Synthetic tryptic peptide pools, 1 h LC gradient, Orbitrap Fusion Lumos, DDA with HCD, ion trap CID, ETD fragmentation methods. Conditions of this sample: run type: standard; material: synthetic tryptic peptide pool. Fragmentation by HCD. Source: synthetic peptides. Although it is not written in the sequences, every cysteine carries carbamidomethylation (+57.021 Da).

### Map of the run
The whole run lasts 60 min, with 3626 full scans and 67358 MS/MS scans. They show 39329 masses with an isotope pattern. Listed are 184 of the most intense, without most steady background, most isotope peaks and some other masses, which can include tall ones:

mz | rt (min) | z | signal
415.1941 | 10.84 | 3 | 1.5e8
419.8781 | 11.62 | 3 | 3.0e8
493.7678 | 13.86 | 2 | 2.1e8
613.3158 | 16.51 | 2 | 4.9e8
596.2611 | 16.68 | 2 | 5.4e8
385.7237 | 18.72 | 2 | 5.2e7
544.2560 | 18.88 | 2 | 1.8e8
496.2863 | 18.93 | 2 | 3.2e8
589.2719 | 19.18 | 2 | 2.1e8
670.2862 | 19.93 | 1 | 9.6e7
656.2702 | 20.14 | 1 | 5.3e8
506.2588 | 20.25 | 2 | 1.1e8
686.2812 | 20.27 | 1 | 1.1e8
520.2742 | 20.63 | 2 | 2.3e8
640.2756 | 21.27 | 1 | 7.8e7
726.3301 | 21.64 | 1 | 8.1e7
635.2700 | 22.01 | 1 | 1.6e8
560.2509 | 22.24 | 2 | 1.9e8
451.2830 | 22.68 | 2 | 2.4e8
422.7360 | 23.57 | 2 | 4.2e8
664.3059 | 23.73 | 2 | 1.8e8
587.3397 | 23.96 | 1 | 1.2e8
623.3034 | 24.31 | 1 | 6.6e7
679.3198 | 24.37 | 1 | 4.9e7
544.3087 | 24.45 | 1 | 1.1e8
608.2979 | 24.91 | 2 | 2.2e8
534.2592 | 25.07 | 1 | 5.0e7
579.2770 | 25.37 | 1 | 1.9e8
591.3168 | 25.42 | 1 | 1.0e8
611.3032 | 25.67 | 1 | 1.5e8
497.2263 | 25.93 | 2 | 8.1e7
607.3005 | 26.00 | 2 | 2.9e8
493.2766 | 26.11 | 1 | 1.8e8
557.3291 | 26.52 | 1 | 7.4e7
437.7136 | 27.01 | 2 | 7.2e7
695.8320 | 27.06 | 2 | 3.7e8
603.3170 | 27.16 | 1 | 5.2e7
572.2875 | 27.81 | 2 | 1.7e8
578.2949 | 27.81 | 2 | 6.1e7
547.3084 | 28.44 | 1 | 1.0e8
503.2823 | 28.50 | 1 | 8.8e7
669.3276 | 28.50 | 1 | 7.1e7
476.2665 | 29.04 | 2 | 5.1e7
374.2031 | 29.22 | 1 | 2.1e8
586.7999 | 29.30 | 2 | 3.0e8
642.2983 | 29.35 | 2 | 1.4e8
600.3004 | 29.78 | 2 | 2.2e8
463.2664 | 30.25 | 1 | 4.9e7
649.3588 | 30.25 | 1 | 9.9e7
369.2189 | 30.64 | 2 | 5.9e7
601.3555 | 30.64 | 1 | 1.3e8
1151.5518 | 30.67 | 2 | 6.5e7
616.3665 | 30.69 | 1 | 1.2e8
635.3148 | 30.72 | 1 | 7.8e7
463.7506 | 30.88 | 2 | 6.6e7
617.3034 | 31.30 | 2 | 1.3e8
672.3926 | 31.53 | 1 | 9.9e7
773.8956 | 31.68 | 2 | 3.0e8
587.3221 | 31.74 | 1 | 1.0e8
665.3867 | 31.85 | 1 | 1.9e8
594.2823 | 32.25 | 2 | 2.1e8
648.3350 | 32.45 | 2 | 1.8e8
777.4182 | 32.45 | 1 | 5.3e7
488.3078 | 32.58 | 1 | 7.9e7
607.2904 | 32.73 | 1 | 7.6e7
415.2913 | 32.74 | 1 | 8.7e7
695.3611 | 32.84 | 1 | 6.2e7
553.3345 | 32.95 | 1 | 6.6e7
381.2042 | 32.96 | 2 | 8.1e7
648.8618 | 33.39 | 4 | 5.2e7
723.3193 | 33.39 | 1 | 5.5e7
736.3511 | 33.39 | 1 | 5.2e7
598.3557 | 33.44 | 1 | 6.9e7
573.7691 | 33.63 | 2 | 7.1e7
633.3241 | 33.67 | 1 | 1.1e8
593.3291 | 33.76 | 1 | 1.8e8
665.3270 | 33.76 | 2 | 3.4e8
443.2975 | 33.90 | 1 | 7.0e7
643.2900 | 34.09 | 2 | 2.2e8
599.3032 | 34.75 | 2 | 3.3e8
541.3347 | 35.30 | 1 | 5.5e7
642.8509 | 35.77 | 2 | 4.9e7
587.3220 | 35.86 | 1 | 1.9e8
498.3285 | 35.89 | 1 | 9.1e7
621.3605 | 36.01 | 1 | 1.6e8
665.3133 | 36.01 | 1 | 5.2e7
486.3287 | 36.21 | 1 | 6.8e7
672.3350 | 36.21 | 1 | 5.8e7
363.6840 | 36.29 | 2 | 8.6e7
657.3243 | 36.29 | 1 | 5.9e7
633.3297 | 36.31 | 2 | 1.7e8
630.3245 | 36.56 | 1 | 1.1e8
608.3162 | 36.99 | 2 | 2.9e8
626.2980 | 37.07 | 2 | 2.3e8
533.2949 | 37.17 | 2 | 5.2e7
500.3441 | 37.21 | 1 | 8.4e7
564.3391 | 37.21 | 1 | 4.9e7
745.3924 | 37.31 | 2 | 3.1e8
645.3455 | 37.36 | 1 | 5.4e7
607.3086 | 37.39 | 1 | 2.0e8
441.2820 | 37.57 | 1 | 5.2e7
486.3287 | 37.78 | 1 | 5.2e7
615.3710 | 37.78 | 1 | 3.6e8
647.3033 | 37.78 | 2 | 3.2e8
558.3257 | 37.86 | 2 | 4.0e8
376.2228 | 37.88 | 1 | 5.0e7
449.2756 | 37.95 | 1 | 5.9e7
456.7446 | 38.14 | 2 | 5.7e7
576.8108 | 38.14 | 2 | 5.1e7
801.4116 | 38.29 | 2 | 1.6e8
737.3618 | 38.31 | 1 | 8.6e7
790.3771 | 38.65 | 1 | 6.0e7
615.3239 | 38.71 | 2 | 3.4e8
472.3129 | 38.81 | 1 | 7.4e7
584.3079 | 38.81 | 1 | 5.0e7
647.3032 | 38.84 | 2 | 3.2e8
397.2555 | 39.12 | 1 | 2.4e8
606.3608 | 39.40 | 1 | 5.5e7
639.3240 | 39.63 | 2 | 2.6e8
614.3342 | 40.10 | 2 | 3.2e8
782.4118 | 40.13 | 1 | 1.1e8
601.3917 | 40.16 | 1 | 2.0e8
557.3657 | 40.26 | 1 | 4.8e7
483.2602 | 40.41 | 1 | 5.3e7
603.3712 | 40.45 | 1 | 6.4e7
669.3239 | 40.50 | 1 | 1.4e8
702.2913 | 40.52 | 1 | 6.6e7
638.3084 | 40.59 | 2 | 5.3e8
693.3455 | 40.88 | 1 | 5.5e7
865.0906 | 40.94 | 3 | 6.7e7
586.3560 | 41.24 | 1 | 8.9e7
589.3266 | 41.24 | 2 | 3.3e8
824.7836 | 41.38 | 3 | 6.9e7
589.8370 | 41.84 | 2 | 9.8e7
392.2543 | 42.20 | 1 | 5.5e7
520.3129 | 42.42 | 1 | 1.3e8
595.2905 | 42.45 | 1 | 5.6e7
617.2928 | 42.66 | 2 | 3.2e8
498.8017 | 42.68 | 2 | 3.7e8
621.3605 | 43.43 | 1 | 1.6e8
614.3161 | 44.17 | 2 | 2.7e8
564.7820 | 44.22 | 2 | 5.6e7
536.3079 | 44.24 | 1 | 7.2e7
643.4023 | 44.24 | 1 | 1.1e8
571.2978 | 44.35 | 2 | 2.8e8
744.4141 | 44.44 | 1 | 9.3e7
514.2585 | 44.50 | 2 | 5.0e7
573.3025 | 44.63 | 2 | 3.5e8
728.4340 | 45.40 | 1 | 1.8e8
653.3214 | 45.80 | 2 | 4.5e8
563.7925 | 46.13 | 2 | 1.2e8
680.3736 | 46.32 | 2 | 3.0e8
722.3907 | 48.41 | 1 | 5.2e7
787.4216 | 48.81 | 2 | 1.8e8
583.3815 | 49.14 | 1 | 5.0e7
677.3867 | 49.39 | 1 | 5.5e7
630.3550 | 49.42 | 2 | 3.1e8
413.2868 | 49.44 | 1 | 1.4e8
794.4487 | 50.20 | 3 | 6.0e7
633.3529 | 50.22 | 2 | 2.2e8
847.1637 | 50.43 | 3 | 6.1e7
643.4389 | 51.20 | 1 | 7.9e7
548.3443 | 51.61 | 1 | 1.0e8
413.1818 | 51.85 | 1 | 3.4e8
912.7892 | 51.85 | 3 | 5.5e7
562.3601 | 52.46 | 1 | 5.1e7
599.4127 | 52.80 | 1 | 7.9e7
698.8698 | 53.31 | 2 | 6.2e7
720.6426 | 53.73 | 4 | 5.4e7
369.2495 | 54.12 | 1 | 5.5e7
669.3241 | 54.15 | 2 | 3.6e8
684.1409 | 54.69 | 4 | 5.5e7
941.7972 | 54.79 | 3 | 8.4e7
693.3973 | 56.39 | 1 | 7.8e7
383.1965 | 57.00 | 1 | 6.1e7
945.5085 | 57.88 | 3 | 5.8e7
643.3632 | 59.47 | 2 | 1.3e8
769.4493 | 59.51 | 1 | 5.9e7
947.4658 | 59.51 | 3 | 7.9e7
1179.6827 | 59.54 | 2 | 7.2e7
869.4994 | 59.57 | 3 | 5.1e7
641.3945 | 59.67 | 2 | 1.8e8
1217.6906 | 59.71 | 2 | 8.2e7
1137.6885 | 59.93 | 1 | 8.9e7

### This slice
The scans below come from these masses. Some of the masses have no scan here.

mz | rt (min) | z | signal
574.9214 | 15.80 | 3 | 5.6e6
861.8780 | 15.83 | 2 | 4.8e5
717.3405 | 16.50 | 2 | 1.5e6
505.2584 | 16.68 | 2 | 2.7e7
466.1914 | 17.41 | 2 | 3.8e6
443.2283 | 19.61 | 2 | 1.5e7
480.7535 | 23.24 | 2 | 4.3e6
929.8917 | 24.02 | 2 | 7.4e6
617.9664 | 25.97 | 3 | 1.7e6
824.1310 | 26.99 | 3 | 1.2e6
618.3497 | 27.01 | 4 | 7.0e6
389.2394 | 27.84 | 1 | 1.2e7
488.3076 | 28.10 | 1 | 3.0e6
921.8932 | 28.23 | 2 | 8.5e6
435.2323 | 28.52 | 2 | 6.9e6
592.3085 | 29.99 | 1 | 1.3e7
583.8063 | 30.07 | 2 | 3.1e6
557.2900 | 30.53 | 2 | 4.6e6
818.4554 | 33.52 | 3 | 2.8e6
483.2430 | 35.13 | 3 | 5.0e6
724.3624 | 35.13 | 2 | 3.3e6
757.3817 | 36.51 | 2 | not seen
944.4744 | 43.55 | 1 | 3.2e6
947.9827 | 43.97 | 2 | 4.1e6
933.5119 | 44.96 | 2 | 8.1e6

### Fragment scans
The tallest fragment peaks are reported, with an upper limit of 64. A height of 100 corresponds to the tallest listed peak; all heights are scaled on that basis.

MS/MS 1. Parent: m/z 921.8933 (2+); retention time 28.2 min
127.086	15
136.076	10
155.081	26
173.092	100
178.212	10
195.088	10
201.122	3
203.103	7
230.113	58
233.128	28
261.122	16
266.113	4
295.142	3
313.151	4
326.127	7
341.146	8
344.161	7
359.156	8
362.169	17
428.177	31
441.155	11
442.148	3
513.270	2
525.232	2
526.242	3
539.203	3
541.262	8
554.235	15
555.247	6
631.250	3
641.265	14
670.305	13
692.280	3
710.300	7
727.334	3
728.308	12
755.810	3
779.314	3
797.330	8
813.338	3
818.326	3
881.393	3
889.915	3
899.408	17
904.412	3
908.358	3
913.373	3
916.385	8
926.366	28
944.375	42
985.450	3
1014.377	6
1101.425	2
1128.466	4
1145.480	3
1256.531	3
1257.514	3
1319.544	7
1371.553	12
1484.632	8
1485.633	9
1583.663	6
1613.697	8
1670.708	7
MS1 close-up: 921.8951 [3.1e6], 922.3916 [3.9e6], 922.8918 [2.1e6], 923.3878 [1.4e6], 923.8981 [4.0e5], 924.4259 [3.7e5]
What each peak is: 173.092: y(2); 230.113: y(3); 359.156: y(4); 899.408: y(9); 195.088: b(2); 326.127: b(3); 441.155: b(4); 554.235: b(5); 641.265: b(6); 728.308: b(7); 944.375: b(9); 1128.466: b(11); 1256.531: b(12); 1371.553: b(13); 1484.632: b(14); 1613.697: b(15); 1670.708: b(16); 155.081: y(2)-H2O; 341.146: y(4)-H2O; 881.393: y(9)-H2O; 710.300: b(7)-H2O; 797.330: b(8)-H2O; 926.366: b(9)-H2O; 526.242: a(5); 916.385: a(9); 913.373: p-NH3 2+; 201.122: internal LS; 295.142: internal PSQ-H2O; 313.151: internal PSQ; 428.177: internal PSQD; 541.262: internal PSQDI; 670.305: internal PSQDIE; 555.247: b(5) M+1; 1485.633: b(14) M+1
Leading candidate: GHMDLSSSEPSQDIEGPG 0.99

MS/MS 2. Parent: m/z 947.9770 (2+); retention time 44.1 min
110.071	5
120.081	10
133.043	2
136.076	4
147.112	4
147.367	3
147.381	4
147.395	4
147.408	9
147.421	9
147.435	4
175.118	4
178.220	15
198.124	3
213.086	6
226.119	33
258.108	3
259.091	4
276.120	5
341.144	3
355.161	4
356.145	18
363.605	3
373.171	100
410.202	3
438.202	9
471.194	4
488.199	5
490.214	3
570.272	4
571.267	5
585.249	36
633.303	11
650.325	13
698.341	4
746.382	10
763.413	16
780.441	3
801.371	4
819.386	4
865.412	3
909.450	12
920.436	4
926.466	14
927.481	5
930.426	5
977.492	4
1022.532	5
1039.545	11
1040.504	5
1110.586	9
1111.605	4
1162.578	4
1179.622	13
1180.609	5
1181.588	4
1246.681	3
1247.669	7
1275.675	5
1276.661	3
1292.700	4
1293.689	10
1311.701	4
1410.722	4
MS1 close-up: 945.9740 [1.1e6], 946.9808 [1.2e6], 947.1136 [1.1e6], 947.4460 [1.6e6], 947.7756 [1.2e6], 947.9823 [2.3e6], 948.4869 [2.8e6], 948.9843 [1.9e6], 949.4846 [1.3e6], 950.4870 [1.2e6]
What each peak is: 276.120: y(2); 373.171: y(3); 488.199: y(4); 585.249: y(5); 698.341: y(6); 650.325: b(6); 763.413: b(7); 926.466: b(8); 1039.545: b(9); 1110.586: b(10); 258.108: y(2)-H2O; 259.091: y(2)-NH3; 355.161: y(3)-H2O; 356.145: y(3)-NH3; 633.303: b(6)-NH3; 746.382: b(7)-NH3; 909.450: b(8)-NH3; 1022.532: b(9)-NH3; 1179.622: b(11)-H2O; 1180.609: b(11)-NH3; 1292.700: b(12)-H2O; 1293.689: b(12)-NH3; 198.124: internal PQ-CO; 213.086: internal PD; 226.119: internal PQ; 341.144: internal DPQ; 438.202: internal PDPQ; 110.071: immonium H; 136.076: immonium Y; 927.481: b(8) M+1; 1111.605: b(10) M+1
Leading candidate: QAEIAHLYIASLPDPQE 0.99

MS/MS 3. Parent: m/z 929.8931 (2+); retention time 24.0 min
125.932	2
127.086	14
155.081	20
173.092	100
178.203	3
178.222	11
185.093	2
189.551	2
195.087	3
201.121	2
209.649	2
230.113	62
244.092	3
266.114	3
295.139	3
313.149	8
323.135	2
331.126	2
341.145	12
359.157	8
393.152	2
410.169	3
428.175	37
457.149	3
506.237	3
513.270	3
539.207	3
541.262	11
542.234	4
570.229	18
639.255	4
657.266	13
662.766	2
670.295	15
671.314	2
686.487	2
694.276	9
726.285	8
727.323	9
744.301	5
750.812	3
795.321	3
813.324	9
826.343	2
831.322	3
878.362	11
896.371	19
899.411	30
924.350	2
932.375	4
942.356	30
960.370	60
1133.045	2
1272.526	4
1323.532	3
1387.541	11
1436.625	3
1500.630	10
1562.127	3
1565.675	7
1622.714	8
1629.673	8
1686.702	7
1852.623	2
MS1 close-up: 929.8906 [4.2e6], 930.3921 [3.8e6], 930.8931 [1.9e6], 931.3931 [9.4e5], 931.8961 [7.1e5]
Against scan 1, the neutral mass is about 16.00 Da heavier. Shared peaks include that scan's b(2), y(2), y(3), y(4) and y(9). Moved by the same mass: scan 1's b(4) to 457.149, b(5) to 570.229, b(6) to 657.266, b(7) to 744.301, b(9) to 960.370.
What each peak is: 173.092: y(2); 230.113: y(3); 359.157: y(4); 899.411: y(9); 195.087: b(2); 457.149: b(4); 570.229: b(5); 657.266: b(6); 744.301: b(7); 831.322: b(8); 960.370: b(9); 1272.526: b(12); 1387.541: b(13); 694.276: b(13) 2+; 1500.630: b(14); 750.812: b(14) 2+; 1629.673: b(15); 1686.702: b(16); 155.081: y(2)-H2O; 341.145: y(4)-H2O; 393.152: b(4)-CH4SO; 506.237: b(5)-CH4SO; 639.255: b(6)-H2O; 726.285: b(7)-H2O; 813.324: b(8)-H2O; 896.371: b(9)-CH4SO; 942.356: b(9)-H2O; 1323.532: b(13)-CH4SO; 1436.625: b(14)-CH4SO; 1565.675: b(15)-CH4SO; 542.234: a(5); 932.375: a(9); 185.093: internal PS; 201.121: internal LS; 244.092: internal QD; 295.139: internal PSQ-H2O; 313.149: internal PSQ; 331.126: internal SQD; 428.175: internal PSQD; 541.262: internal PSQDI; 670.295: internal PSQDIE
Leading candidate: GHM[Oxidation]DLSSSEPSQDIEGPG 0.99

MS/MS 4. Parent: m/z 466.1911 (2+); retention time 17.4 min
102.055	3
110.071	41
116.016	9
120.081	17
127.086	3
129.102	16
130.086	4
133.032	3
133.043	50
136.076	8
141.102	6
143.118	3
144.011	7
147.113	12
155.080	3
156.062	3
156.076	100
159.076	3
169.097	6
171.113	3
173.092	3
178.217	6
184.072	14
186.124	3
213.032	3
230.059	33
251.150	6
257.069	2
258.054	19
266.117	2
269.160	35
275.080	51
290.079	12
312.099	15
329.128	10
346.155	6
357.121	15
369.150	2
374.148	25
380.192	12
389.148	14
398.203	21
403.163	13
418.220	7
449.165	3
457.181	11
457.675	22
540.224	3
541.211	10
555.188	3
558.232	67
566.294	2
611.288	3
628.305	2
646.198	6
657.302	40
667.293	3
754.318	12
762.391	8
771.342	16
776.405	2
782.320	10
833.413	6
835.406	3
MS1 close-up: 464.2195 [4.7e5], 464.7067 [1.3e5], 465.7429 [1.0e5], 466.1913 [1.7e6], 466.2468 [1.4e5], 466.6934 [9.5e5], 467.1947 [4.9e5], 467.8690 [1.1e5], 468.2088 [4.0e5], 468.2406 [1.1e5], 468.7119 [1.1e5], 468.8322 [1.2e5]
What each peak is: 156.076: y(1); 269.160: y(2); 398.203: y(3); 558.232: y(4); 657.302: y(5); 771.342: y(6); 275.080: b(2); 374.148: b(3); 251.150: y(2)-H2O; 380.192: y(3)-H2O; 540.224: y(4)-H2O; 754.318: y(6)-NH3; 257.069: b(2)-H2O; 258.054: b(2)-NH3; 357.121: b(3)-NH3; 646.198: b(5)-NH3; 133.043: a(1); 346.155: a(3); 457.181: p-H2O 2+; 457.675: p-NH3 2+; 290.079: internal CE; 389.148: internal VCE; 403.163: internal CEL; 102.055: immonium E; 110.071: immonium H
Leading candidate: CNVCELH 0.99

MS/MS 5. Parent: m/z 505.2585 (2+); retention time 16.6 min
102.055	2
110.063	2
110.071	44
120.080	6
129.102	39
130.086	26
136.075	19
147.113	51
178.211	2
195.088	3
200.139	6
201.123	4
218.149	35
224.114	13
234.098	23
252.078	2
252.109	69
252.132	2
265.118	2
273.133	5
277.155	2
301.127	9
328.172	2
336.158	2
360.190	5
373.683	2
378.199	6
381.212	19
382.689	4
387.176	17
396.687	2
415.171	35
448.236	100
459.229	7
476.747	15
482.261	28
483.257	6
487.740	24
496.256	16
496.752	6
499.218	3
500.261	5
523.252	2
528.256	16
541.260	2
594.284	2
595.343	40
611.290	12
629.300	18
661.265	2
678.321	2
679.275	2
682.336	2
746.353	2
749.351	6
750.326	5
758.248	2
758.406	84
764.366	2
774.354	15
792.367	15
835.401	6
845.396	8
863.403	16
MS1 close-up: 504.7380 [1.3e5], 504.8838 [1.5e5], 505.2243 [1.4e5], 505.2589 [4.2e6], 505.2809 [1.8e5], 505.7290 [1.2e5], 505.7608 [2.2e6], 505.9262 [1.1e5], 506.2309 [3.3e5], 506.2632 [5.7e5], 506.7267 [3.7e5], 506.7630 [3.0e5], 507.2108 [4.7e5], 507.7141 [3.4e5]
What each peak is: 147.113: y(1); 218.149: y(2); 381.212: y(3); 482.261: y(4); 595.343: y(5); 758.406: y(6); 448.236: y(7) 2+; 476.747: y(8) 2+; 252.109: b(3); 415.171: b(4); 528.256: b(5); 629.300: b(6); 792.367: b(7); 396.687: b(7) 2+; 863.403: b(8); 129.102: y(1)-H2O; 130.086: y(1)-NH3; 200.139: y(2)-H2O; 201.123: y(2)-NH3; 234.098: b(3)-H2O; 611.290: b(6)-H2O; 774.354: b(7)-H2O; 845.396: b(8)-H2O; 224.114: a(3); 387.176: a(4); 500.261: a(5); 764.366: a(7); 835.401: a(8); 496.256: p-H2O 2+; 195.088: internal GH; 265.118: internal TY; 273.133: internal HY-CO; 277.155: internal YI; 301.127: internal HY; 336.158: internal TYA; 360.190: internal YIT-H2O; 378.199: internal YIT; 541.260: internal YITY; 110.071: immonium H; 136.075: immonium Y; 483.257: y(4) M+1; 496.752: p-H2O 2+ M+1
Leading candidate: GGHYITYAK 0.99

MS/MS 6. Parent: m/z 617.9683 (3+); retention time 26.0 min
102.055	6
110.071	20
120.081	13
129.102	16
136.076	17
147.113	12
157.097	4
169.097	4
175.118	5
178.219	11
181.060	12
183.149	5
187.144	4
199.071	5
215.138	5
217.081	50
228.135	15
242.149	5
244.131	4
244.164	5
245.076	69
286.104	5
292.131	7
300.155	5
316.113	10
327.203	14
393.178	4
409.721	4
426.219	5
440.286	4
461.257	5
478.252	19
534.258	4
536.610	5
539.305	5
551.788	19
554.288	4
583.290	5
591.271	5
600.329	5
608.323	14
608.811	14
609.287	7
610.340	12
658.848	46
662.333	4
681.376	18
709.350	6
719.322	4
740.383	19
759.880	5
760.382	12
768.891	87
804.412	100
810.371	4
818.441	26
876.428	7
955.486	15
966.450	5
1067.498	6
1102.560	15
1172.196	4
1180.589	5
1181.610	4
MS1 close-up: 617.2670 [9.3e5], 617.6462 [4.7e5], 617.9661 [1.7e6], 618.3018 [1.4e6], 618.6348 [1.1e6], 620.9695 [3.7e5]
What each peak is: 175.118: y(1); 426.219: y(3); 539.305: y(4); 610.340: y(5); 681.376: y(6); 818.441: y(7); 409.721: y(7) 2+; 955.486: y(8); 478.252: y(8) 2+; 1102.560: y(9); 551.788: y(9) 2+; 608.323: y(10) 2+; 658.848: y(11) 2+; 740.383: y(12) 2+; 768.891: y(13) 2+; 804.412: y(14) 2+; 536.610: y(14) 3+; 245.076: b(2); 316.113: b(3); 759.880: y(13)-H2O 2+; 760.382: y(13)-NH3 2+; 217.081: a(2); 187.144: internal TI-CO; 215.138: internal TI; 292.131: internal AGY; 393.178: internal AGYT; 102.055: immonium E; 110.071: immonium H; 120.081: immonium F; 136.076: immonium Y
Leading candidate: DEAGYTIFHHAALHNR 0.99

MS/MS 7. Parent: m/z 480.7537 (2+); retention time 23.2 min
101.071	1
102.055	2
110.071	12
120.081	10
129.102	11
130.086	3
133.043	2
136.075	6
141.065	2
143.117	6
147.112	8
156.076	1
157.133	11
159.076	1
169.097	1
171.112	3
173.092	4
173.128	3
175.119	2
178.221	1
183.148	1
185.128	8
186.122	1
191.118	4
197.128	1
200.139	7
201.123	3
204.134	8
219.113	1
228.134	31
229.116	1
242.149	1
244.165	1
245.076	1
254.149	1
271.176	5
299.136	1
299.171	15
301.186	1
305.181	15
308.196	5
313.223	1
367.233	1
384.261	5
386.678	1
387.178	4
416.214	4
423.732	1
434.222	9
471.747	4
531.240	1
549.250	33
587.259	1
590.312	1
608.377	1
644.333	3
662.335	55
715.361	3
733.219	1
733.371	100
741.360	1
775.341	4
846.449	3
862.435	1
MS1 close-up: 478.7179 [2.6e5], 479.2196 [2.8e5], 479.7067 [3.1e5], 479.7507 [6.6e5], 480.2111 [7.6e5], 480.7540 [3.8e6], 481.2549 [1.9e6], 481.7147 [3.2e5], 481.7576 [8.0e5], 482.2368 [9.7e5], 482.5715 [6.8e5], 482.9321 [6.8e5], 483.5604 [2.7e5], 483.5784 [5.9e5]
What each peak is: 147.112: y(1); 204.134: y(2); 305.181: y(3); 434.222: y(4); 549.250: y(5); 662.335: y(6); 733.371: y(7); 846.449: y(8); 423.732: y(8) 2+; 228.134: b(3); 299.171: b(4); 129.102: y(1)-H2O; 130.086: y(1)-NH3; 186.122: y(2)-H2O; 416.214: y(4)-H2O; 531.240: y(5)-H2O; 715.361: y(7)-H2O; 200.139: a(3); 271.176: a(4); 471.747: p-H2O 2+; 141.065: internal TG-H2O; 143.117: internal GI-CO; 157.133: internal IA-CO; 159.076: internal TG; 171.112: internal GI; 185.128: internal IA; 201.123: internal LD-CO; 229.116: internal LD; 242.149: internal GIA; 245.076: internal DE; 102.055: immonium E
Leading candidate: GGIALDETGK 0.99

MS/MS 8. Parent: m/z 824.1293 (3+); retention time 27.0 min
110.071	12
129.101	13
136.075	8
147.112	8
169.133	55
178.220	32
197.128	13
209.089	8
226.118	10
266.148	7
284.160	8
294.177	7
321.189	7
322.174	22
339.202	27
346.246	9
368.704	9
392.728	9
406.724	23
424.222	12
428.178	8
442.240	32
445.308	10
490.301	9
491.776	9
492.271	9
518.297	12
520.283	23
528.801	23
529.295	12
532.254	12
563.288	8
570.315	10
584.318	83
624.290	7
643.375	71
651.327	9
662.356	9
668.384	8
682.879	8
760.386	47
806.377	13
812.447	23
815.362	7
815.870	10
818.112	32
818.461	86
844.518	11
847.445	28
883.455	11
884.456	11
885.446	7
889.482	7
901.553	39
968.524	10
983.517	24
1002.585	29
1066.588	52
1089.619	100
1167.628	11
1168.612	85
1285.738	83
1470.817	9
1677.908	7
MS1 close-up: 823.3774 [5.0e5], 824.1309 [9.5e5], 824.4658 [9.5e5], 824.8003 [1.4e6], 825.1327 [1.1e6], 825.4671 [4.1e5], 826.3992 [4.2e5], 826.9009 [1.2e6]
What each peak is: 147.112: y(1); 346.246: y(3); 445.308: y(4); 844.518: y(8); 901.553: y(9); 1002.585: y(10); 1089.619: y(11); 1285.738: y(13); 643.375: y(13) 2+; 1470.817: y(15); 889.482: y(18) 2+; 968.524: y(20) 2+; 1066.588: y(22) 2+; 226.118: b(2); 339.202: b(3); 529.295: b(11) 2+; 129.101: y(1)-H2O; 209.089: b(2)-NH3; 321.189: b(3)-H2O; 322.174: b(3)-NH3; 518.297: b(5)-NH3; 812.447: b(8)-H2O; 406.724: b(8)-H2O 2+; 883.455: b(9)-H2O; 884.456: b(9)-NH3; 442.240: b(9)-H2O 2+; 983.517: b(10)-NH3; 491.776: b(10)-H2O 2+; 492.271: b(10)-NH3 2+; 520.283: b(11)-H2O 2+; 1167.628: b(12)-H2O; 1168.612: b(12)-NH3; 584.318: b(12)-H2O 2+; 682.879: b(14)-NH3 2+; 818.112: p-H2O 3+; 818.461: p-NH3 3+; 169.133: internal PV-CO; 197.128: internal PV; 266.148: internal PVS-H2O; 284.160: internal PVS; 563.288: internal PVASHA; 110.071: immonium H; 885.446: b(9)-NH3 M+1
Leading candidate: QPIPVASHAVGQPVSTGGQTLVAKK 0.99

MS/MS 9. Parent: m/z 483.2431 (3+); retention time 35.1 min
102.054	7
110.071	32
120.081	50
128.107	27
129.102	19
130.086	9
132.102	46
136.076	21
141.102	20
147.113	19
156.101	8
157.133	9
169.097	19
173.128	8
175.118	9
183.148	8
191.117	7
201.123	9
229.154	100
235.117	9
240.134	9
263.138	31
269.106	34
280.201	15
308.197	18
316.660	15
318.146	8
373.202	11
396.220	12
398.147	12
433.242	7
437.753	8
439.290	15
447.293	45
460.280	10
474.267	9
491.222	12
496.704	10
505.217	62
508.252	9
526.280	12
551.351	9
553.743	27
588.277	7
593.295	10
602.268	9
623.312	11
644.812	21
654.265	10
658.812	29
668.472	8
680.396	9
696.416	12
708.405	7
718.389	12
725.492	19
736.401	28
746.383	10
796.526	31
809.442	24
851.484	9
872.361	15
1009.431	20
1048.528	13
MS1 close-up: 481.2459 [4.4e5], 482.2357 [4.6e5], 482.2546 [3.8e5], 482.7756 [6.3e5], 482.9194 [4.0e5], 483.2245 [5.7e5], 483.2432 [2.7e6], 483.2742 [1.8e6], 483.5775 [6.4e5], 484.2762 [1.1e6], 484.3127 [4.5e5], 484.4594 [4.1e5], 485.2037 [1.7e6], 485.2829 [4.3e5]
What each peak is: 132.102: y(1); 439.290: y(4); 269.106: b(2); 398.147: b(3); 654.265: b(5); 872.361: b(7); 1009.431: b(8); 505.217: b(8) 2+; 553.743: b(9) 2+; 602.268: b(10) 2+; 658.812: b(11) 2+; 496.704: b(8)-NH3 2+; 308.197: internal PPL; 102.054: immonium E; 110.071: immonium H; 120.081: immonium F
Leading candidate: MHEQQFAHPPLL 0.99

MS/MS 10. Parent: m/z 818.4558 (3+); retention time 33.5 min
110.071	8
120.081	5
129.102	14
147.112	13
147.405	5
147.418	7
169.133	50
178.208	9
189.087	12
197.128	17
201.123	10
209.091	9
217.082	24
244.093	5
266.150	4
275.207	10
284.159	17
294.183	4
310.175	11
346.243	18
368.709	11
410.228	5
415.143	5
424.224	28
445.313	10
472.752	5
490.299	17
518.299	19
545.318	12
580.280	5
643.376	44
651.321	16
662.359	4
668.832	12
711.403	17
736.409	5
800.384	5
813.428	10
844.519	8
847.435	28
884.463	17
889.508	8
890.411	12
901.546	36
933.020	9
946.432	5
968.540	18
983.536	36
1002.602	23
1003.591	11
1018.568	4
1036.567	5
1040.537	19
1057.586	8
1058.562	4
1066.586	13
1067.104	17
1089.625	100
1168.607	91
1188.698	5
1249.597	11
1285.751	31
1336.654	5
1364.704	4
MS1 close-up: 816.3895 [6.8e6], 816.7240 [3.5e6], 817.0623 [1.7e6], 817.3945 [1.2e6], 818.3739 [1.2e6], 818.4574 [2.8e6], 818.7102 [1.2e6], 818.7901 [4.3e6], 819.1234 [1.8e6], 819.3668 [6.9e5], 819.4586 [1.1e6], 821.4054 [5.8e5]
Relative to scan 8, this peptide measures about 17.02 Da lighter. Recurring here: scan 8's y(8), y(9), y(10), y(11), y(13), y(13) 2+, y(20) 2+ and y(22) 2+. Moved by the same mass: scan 8's b(2) to 209.091.
What each peak is: 147.112: y(1); 275.207: y(2); 346.243: y(3); 445.313: y(4); 844.519: y(8); 901.546: y(9); 1002.602: y(10); 1089.625: y(11); 545.318: y(11) 2+; 1188.698: y(12); 1285.751: y(13); 643.376: y(13) 2+; 889.508: y(18) 2+; 933.020: y(19) 2+; 968.540: y(20) 2+; 1066.586: y(22) 2+; 711.403: y(22) 3+; 209.091: b(2); 518.299: b(5); 813.428: b(8); 884.463: b(9); 983.536: b(10); 1040.537: b(11); 1168.607: b(12); 1364.704: b(14); 129.102: y(1)-H2O; 1057.586: y(22)-H2O 2+; 294.183: a(3); 490.299: a(5); 169.133: internal PV-CO; 189.087: internal ST; 197.128: internal PV; 266.150: internal PVS-H2O; 284.159: internal PVS; 110.071: immonium H; 1003.591: y(10) M+1; 1067.104: y(22) 2+ M+1
Leading candidate: [Gln->pyro-Glu]-QPIPVASHAVGQPVSTGGQTLVAKK 0.99

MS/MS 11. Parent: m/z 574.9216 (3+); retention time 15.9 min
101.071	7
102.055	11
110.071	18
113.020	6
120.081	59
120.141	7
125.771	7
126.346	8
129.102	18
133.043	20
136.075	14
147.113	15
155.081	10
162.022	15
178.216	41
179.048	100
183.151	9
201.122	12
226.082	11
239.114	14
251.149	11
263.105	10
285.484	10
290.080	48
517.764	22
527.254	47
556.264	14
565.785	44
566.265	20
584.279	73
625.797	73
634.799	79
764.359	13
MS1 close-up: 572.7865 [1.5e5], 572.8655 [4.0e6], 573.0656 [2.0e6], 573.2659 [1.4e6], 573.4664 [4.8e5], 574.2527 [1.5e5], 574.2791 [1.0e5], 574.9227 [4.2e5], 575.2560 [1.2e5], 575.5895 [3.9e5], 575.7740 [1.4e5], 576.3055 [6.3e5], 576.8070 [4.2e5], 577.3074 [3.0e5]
What each peak is: 179.048: y(1); 239.114: b(2); 527.254: b(9) 2+; 584.279: b(10) 2+; 634.799: b(11) 2+; 290.080: y(2)-H2O; 625.797: b(11)-H2O 2+; 101.071: immonium Q; 102.055: immonium E; 110.071: immonium H; 120.081: immonium F; 133.043: immonium C(cam)
Leading candidate: THVRTQNSENTFEC 0.90

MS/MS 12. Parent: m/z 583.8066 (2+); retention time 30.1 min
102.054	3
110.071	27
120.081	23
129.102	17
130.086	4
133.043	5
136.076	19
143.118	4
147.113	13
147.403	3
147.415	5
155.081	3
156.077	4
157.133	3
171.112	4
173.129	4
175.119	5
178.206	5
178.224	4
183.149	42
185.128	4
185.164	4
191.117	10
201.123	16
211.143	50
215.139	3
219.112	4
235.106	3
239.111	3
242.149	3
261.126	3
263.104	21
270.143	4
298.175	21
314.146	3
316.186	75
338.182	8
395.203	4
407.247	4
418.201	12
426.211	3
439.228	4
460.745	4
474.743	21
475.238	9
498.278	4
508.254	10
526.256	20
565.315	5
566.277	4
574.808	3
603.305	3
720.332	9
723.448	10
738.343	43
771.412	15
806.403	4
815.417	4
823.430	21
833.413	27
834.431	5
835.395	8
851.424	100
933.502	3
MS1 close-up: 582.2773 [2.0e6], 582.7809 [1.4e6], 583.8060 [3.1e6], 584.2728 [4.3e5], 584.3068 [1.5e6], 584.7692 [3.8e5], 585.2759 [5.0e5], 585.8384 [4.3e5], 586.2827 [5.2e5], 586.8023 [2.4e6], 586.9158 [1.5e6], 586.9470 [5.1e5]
What each peak is: 316.186: y(3); 201.123: b(2); 338.182: b(3); 439.228: b(4); 526.256: b(5); 738.343: b(7); 851.424: b(8); 426.211: b(8) 2+; 474.743: b(9) 2+; 298.175: y(3)-H2O; 508.254: b(5)-H2O; 720.332: b(7)-H2O; 833.413: b(8)-H2O; 173.129: a(2); 823.430: a(8); 574.808: p-H2O 2+; 183.149: internal IP-CO; 211.143: internal IP; 239.111: internal HT; 110.071: immonium H; 475.238: b(9) 2+ M+1; 834.431: b(8)-H2O M+1
Leading candidate: ISHTSPDIPLS 0.99

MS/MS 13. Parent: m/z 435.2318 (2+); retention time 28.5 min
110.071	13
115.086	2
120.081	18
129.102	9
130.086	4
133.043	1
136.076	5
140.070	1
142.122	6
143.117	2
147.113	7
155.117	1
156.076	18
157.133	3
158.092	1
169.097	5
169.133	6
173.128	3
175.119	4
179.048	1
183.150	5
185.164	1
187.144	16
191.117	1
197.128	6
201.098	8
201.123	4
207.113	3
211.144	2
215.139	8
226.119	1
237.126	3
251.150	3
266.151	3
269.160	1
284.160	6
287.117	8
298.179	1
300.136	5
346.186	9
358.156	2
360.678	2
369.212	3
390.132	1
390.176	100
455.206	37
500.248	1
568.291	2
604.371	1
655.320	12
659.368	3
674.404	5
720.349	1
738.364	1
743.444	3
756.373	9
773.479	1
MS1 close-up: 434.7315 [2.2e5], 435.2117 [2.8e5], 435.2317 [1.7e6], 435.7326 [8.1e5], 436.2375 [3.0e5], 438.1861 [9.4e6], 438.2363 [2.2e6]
What each peak is: 156.076: y(1); 287.117: y(2); 358.156: y(3); 455.206: y(4); 568.291: y(5); 655.320: y(6); 756.373: y(7); 215.139: b(2); 738.364: y(7)-H2O; 197.128: b(2)-H2O; 284.160: b(3)-H2O; 187.144: a(2); 298.179: internal SLP; 300.136: internal PAM; 369.212: internal SLPA; 110.071: immonium H
Leading candidate: ITSLPAMH 0.99

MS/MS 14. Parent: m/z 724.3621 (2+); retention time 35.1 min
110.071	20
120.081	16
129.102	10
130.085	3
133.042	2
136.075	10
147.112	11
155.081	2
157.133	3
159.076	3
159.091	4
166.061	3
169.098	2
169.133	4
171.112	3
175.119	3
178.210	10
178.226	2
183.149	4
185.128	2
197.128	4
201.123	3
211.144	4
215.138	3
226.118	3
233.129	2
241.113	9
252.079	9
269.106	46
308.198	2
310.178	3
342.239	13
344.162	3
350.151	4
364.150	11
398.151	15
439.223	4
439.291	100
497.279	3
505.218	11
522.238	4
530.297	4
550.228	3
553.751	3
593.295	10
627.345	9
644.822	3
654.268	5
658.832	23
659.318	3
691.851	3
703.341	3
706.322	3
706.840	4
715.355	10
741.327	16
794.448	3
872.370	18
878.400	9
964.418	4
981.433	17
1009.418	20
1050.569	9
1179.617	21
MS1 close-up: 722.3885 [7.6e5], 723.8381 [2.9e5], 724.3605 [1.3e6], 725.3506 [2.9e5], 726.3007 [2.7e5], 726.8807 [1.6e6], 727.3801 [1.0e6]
Same neutral mass as scan 9, in a different charge state and at about the same time. Recurring here: that scan's b(2), b(3), b(5), b(7), b(8), b(8) 2+, b(9) 2+ and y(4).
What each peak is: 342.239: y(3); 439.291: y(4); 794.448: y(7); 1050.569: y(9); 1179.617: y(10); 269.106: b(2); 398.151: b(3); 654.268: b(5); 872.370: b(7); 1009.418: b(8); 505.218: b(8) 2+; 553.751: b(9) 2+; 241.113: a(2); 981.433: a(8); 715.355: p-H2O 2+; 183.149: internal PL-CO; 211.144: internal PL; 308.198: internal PPL; 110.071: immonium H; 120.081: immonium F
Leading candidate: MHEQQFAHPPLL 0.99

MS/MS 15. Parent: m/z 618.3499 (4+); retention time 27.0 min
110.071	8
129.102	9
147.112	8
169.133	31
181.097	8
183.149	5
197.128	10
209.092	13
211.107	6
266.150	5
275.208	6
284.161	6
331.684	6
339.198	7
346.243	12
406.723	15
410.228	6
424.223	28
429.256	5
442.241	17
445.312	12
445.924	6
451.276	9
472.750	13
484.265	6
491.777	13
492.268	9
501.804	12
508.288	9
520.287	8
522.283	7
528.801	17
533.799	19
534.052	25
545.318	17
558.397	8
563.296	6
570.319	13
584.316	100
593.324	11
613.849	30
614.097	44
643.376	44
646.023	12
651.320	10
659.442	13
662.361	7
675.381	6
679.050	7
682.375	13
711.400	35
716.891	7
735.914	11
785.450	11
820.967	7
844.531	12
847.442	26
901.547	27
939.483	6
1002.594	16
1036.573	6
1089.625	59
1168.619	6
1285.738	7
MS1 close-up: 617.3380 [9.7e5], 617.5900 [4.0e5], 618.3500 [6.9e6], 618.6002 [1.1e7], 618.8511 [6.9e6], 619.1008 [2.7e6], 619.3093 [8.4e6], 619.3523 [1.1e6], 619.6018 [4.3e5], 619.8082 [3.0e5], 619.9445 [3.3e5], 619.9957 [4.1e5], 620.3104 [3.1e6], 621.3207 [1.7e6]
Same neutral mass as scan 8, in a different charge state and at about the same time. Recurring here: that scan's y(3), y(4), y(8), y(9), y(10), y(11), y(13) and y(13) 2+.
What each peak is: 147.112: y(1); 275.208: y(2); 346.243: y(3); 445.312: y(4); 558.397: y(5); 659.442: y(6); 844.531: y(8); 901.547: y(9); 451.276: y(9) 2+; 1002.594: y(10); 501.804: y(10) 2+; 1089.625: y(11); 545.318: y(11) 2+; 1285.738: y(13); 643.376: y(13) 2+; 429.256: y(13) 3+; 735.914: y(15) 2+; 820.967: y(17) 2+; 646.023: y(20) 3+; 679.050: y(21) 3+; 711.400: y(22) 3+; 533.799: y(22) 4+; 339.198: b(3); 593.324: b(12) 2+; 129.102: y(1)-H2O; 209.092: b(2)-NH3; 675.381: b(7)-H2O; 406.723: b(8)-H2O 2+; 442.241: b(9)-H2O 2+; 491.777: b(10)-H2O 2+; 492.268: b(10)-NH3 2+; 520.287: b(11)-H2O 2+; 1168.619: b(12)-NH3; 584.316: b(12)-H2O 2+; 682.375: b(14)-H2O 2+; 613.849: p-H2O 4+; 614.097: p-NH3 4+; 169.133: internal PV-CO; 197.128: internal PV; 266.150: internal PVS-H2O; 284.161: internal PVS; 563.296: internal PVASHA; 110.071: immonium H; 534.052: y(22) 4+ M+1
Leading candidate: QPIPVASHAVGQPVSTGGQTLVAKK 0.99

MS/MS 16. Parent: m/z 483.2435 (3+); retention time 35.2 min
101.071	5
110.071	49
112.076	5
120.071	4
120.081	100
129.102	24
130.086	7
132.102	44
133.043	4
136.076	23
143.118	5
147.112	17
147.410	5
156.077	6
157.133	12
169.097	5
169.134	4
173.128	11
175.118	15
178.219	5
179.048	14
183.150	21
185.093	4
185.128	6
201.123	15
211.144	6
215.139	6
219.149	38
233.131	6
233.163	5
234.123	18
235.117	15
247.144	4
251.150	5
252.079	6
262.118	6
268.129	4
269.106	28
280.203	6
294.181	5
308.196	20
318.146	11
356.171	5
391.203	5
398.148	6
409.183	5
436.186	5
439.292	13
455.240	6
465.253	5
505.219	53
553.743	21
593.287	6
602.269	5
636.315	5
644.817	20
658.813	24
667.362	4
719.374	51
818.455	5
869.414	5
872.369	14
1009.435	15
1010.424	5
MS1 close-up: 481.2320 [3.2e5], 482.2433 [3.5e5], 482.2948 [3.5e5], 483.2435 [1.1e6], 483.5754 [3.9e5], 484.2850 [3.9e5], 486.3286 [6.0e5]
Same neutral mass as scan 14, at another charge and at about the same time. Recurring here: that scan's b(2), b(3), b(7), b(8), b(8) 2+, b(9) 2+ and y(4).
What each peak is: 132.102: y(1); 439.292: y(4); 269.106: b(2); 398.148: b(3); 872.369: b(7); 1009.435: b(8); 505.219: b(8) 2+; 553.743: b(9) 2+; 602.269: b(10) 2+; 658.813: b(11) 2+; 183.150: internal PL-CO; 211.144: internal PL; 235.117: internal HP; 308.196: internal PPL; 356.171: internal FAH; 101.071: immonium Q; 110.071: immonium H; 120.081: immonium F; 1010.424: b(8) M+1
Leading candidate: MHEQQFAHPPLL 0.99

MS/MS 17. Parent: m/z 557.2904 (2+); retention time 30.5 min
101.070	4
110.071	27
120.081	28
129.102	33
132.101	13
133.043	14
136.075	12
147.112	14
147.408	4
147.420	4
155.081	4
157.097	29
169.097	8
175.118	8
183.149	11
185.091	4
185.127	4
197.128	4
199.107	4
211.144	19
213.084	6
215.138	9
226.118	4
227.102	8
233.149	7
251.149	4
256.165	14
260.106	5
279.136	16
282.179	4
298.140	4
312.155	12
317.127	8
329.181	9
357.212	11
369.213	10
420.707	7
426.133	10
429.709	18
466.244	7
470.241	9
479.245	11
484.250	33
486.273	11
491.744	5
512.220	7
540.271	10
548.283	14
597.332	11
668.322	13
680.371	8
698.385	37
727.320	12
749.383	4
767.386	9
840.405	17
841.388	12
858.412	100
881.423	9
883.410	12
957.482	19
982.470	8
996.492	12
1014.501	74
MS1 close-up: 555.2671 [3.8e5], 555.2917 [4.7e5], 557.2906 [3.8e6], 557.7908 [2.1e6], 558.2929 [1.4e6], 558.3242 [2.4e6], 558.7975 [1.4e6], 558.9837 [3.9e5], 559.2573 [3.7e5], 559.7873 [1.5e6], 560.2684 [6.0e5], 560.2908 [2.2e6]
What each peak is: 132.101: y(1); 233.149: y(2); 484.250: y(5); 597.332: y(6); 698.385: y(7); 858.412: y(8); 429.709: y(8) 2+; 957.482: y(9); 479.245: y(9) 2+; 1014.501: y(10); 157.097: b(2); 256.165: b(3); 767.386: b(7); 881.423: b(9); 982.470: b(10); 491.744: b(10) 2+; 215.138: y(2)-H2O; 329.181: y(4)-H2O; 466.244: y(5)-H2O; 680.371: y(7)-H2O; 840.405: y(8)-H2O; 420.707: y(8)-H2O 2+; 470.241: y(9)-H2O 2+; 996.492: y(10)-H2O; 749.383: b(7)-H2O; 129.102: a(2); 548.283: p-H2O 2+; 251.149: internal LH; 260.106: internal VC; 317.127: internal GVC; 512.220: internal CTLH; 110.071: immonium H; 133.043: immonium C(cam)
Leading candidate: VGVCTLHGGTL 0.99

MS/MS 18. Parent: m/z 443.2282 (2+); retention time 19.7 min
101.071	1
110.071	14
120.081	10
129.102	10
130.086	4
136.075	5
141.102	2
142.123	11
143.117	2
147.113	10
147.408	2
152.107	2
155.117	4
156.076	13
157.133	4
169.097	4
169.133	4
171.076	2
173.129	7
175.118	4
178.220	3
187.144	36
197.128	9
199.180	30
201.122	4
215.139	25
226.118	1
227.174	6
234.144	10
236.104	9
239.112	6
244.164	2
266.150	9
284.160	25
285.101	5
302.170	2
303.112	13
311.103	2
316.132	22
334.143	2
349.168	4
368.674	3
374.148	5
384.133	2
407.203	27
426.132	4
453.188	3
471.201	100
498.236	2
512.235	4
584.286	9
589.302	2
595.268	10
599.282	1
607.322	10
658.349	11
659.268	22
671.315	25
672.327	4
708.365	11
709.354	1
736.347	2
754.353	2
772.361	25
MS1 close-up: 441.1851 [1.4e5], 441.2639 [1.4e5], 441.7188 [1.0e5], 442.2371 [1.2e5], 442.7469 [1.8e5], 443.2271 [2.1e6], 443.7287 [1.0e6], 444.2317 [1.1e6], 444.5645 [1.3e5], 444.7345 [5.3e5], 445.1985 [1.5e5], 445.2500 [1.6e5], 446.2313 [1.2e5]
Against scan 13, the neutral mass is about 15.99 Da heavier. The peaks in common include scan 13's b(2) and y(1). Moved by the same mass: that scan's y(2) to 303.112, y(3) to 374.148, y(4) to 471.201, y(5) to 584.286, y(6) to 671.315.
What each peak is: 156.076: y(1); 303.112: y(2); 374.148: y(3); 471.201: y(4); 236.104: y(4) 2+; 584.286: y(5); 671.315: y(6); 772.361: y(7); 215.139: b(2); 302.170: b(3); 239.112: y(2)-CH4SO; 285.101: y(2)-H2O; 407.203: y(4)-CH4SO; 453.188: y(4)-H2O; 607.322: y(6)-CH4SO; 708.365: y(7)-CH4SO; 754.353: y(7)-H2O; 197.128: b(2)-H2O; 284.160: b(3)-H2O; 187.144: a(2); 141.102: internal PA-CO; 169.097: internal PA; 173.129: internal SL-CO; 201.122: internal SL; 316.132: internal PAM[Oxidation]; 110.071: immonium H; 672.327: y(6) M+1
Leading candidate: ITSLPAM[Oxidation]H 0.99

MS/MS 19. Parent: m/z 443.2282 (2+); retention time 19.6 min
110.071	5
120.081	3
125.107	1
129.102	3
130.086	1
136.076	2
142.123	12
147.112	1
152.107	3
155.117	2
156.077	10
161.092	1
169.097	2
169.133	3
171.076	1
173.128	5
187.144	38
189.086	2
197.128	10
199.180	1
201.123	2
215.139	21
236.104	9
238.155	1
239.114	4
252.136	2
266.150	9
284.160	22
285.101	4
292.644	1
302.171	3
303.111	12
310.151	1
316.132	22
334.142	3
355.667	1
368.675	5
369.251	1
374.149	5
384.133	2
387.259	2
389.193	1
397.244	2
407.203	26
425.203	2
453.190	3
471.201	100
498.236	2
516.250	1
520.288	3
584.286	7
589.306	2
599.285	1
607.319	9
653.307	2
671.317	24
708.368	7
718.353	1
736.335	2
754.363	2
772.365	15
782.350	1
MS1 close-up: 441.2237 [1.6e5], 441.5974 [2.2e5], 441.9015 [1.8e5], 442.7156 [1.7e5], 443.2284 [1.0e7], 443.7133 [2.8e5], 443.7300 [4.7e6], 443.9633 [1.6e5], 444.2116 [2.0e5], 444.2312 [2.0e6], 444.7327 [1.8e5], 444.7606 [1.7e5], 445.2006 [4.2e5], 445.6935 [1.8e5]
The same precursor as scan 18 and at about the same time. Recurring here: scan 18's y(1), y(2), y(3), y(4), y(4) 2+, y(5), y(6) and y(7).
What each peak is: 156.077: y(1); 303.111: y(2); 374.149: y(3); 471.201: y(4); 236.104: y(4) 2+; 584.286: y(5); 292.644: y(5) 2+; 671.317: y(6); 772.365: y(7); 215.139: b(2); 302.171: b(3); 239.114: y(2)-CH4SO; 285.101: y(2)-H2O; 310.151: y(3)-CH4SO; 407.203: y(4)-CH4SO; 453.190: y(4)-H2O; 520.288: y(5)-CH4SO; 607.319: y(6)-CH4SO; 653.307: y(6)-H2O; 708.368: y(7)-CH4SO; 197.128: b(2)-H2O; 284.160: b(3)-H2O; 397.244: b(4)-H2O; 187.144: a(2); 161.092: internal TS-CO; 169.097: internal PA; 171.076: internal TS-H2O; 173.128: internal SL-CO; 189.086: internal TS; 201.123: internal SL; 316.132: internal PAM[Oxidation]; 110.071: immonium H
Leading candidate: ITSLPAM[Oxidation]H 0.99

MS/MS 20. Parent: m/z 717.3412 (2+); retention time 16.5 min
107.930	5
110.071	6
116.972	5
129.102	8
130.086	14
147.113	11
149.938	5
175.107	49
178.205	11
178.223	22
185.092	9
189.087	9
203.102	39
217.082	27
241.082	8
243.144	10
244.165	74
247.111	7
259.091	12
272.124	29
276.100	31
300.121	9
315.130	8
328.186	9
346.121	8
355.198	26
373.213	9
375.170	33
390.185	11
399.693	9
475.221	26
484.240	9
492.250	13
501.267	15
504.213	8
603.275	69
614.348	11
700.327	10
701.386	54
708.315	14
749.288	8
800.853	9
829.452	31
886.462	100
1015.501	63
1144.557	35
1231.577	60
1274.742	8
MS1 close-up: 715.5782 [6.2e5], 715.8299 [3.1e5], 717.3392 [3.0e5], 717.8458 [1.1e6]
What each peak is: 147.113: y(1); 244.165: y(2); 373.213: y(3); 501.267: y(4); 614.348: y(5); 701.386: y(6); 829.452: y(7); 886.462: y(8); 1015.501: y(9); 1144.557: y(10); 1231.577: y(11); 203.102: b(2); 129.102: y(1)-H2O; 130.086: y(1)-NH3; 355.198: y(3)-H2O; 484.240: y(4)-NH3; 185.092: b(2)-H2O; 272.124: b(3)-H2O; 175.107: a(2); 189.087: internal TS; 217.082: internal SE; 241.082: internal EE-H2O; 259.091: internal EE; 315.130: internal EGQ; 346.121: internal SEE
Leading candidate: TTSEEGQSIQEPK 0.99

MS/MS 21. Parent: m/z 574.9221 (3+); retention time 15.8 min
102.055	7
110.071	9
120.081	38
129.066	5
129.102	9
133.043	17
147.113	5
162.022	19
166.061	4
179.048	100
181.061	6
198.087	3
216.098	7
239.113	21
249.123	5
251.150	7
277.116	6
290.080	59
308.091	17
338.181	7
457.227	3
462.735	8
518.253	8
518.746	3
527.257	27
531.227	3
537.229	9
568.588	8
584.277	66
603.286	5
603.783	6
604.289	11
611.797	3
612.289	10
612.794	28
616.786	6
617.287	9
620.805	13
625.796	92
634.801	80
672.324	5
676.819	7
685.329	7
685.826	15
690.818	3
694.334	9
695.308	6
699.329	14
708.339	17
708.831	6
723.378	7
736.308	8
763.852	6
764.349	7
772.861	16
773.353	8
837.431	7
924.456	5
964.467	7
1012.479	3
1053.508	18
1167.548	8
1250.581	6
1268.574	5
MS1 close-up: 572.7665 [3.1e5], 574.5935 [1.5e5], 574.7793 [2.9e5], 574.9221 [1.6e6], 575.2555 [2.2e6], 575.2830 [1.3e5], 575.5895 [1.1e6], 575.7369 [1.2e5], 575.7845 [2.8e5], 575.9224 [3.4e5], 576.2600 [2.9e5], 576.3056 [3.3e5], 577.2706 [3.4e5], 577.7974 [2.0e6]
Same precursor as scan 11 and at about the same time. Shared peaks include that scan's b(2), b(9) 2+, b(10) 2+, b(11) 2+ and y(1).
What each peak is: 179.048: y(1); 308.091: y(2); 239.113: b(2); 338.181: b(3); 837.431: b(7); 924.456: b(8); 462.735: b(8) 2+; 1053.508: b(9); 527.257: b(9) 2+; 1167.548: b(10); 584.277: b(10) 2+; 634.801: b(11) 2+; 708.339: b(12) 2+; 772.861: b(13) 2+; 290.080: y(2)-H2O; 518.253: b(9)-H2O 2+; 518.746: b(9)-NH3 2+; 1250.581: b(11)-H2O; 625.796: b(11)-H2O 2+; 699.329: b(12)-H2O 2+; 763.852: b(13)-H2O 2+; 764.349: b(13)-NH3 2+; 198.087: internal NT-H2O; 216.098: internal NT; 249.123: internal TF; 277.116: internal FE; 102.055: immonium E; 110.071: immonium H; 120.081: immonium F; 133.043: immonium C(cam); 708.831: b(12) 2+ M+1; 773.353: b(13) 2+ M+1
Leading candidate: THVRTQNSENTFEC 0.99

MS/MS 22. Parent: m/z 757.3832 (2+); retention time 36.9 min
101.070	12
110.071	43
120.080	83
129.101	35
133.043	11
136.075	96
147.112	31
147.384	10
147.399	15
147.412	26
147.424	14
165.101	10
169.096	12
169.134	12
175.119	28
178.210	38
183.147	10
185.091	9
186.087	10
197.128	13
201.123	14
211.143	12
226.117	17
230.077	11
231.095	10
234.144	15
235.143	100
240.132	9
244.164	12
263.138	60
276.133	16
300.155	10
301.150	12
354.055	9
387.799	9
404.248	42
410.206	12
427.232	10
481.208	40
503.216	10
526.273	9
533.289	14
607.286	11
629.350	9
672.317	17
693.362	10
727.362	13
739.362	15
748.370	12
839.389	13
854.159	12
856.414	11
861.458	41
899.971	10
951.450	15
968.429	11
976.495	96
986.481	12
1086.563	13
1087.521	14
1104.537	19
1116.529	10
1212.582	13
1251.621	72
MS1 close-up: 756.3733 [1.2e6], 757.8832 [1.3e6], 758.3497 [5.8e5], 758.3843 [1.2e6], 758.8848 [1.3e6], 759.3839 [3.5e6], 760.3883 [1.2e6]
What each peak is: 147.112: y(1); 234.144: y(2); 404.248: y(4); 533.289: y(5); 861.458: y(8); 976.495: y(9); 1104.537: y(10); 1251.621: y(11); 263.138: b(2); 410.206: b(3); 129.101: y(1)-H2O; 629.350: y(6)-NH3; 1087.521: y(10)-NH3; 235.143: a(2); 748.370: p-H2O 2+; 201.123: internal LS; 276.133: internal FQ; 300.155: internal LEG; 101.070: immonium Q; 120.080: immonium F; 136.075: immonium Y
Leading candidate: YVFQDSQLEGLSK 0.99

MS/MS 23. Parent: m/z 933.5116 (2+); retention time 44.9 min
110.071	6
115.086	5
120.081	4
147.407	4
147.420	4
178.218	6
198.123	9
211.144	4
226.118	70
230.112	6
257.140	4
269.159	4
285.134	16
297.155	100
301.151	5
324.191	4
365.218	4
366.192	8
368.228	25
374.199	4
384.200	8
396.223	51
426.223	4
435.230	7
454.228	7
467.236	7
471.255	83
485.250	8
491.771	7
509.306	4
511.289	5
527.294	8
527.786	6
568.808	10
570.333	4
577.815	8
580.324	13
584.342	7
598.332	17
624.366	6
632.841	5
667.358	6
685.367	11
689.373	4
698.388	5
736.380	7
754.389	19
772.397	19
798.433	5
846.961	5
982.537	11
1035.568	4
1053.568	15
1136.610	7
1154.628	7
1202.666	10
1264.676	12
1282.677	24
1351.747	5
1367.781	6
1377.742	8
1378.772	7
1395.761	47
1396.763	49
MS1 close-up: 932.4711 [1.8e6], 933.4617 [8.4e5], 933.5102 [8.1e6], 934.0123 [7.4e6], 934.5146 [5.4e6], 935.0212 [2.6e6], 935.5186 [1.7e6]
What each peak is: 374.199: y(4); 471.255: y(5); 584.342: y(6); 285.134: b(2); 384.200: b(3); 485.250: b(4); 598.332: b(5); 685.367: b(6); 772.397: b(7); 982.537: b(9); 491.771: b(9) 2+; 1053.568: b(10); 527.294: b(10) 2+; 1154.628: b(11); 577.815: b(11) 2+; 1282.677: b(12); 1395.761: b(13); 698.388: b(13) 2+; 454.228: y(5)-NH3; 366.192: b(3)-H2O; 467.236: b(4)-H2O; 580.324: b(5)-H2O; 667.358: b(6)-H2O; 754.389: b(7)-H2O; 1035.568: b(10)-H2O; 1136.610: b(11)-H2O; 568.808: b(11)-H2O 2+; 1264.676: b(12)-H2O; 632.841: b(12)-H2O 2+; 1377.742: b(13)-H2O; 689.373: b(13)-H2O 2+; 257.140: a(2); 570.333: a(5); 1367.781: a(13); 198.123: internal PQ-CO; 211.144: internal PL; 226.118: internal PQ; 230.112: internal TQ; 297.155: internal PQA; 301.151: internal ATQ; 396.223: internal PQAV; 511.289: internal PLATQ; 624.366: internal PLATQI; 110.071: immonium H; 120.081: immonium F; 527.786: b(10) 2+ M+1; 1396.763: b(13) M+1
Leading candidate: HFVTISSPLATQIPQAVG 0.99

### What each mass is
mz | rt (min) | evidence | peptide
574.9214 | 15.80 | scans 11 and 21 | THVRTQNSENTFEC
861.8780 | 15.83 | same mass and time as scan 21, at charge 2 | THVRTQNSENTFEC
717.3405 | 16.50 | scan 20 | TTSEEGQSIQEPK
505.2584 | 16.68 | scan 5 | GGHYITYAK
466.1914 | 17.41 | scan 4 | CNVCELH
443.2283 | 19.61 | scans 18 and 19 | ITSLPAM[Oxidation]H
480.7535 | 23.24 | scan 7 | GGIALDETGK
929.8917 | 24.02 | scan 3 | GHM[Oxidation]DLSSSEPSQDIEGPG
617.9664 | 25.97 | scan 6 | DEAGYTIFHHAALHNR
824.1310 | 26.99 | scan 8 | QPIPVASHAVGQPVSTGGQTLVAKK
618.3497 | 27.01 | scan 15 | QPIPVASHAVGQPVSTGGQTLVAKK
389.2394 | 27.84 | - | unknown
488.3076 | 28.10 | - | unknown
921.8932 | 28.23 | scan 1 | GHMDLSSSEPSQDIEGPG
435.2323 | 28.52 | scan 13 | ITSLPAMH
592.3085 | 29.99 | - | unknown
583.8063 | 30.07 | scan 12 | ISHTSPDIPLS
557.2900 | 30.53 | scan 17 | VGVCTLHGGTL
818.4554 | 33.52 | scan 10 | [Gln->pyro-Glu]-QPIPVASHAVGQPVSTGGQTLVAKK
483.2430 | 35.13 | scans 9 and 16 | MHEQQFAHPPLL
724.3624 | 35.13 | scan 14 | MHEQQFAHPPLL
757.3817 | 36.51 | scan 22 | YVFQDSQLEGLSK
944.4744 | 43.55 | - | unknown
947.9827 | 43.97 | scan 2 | QAEIAHLYIASLPDPQE
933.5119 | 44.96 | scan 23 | HFVTISSPLATQIPQAVG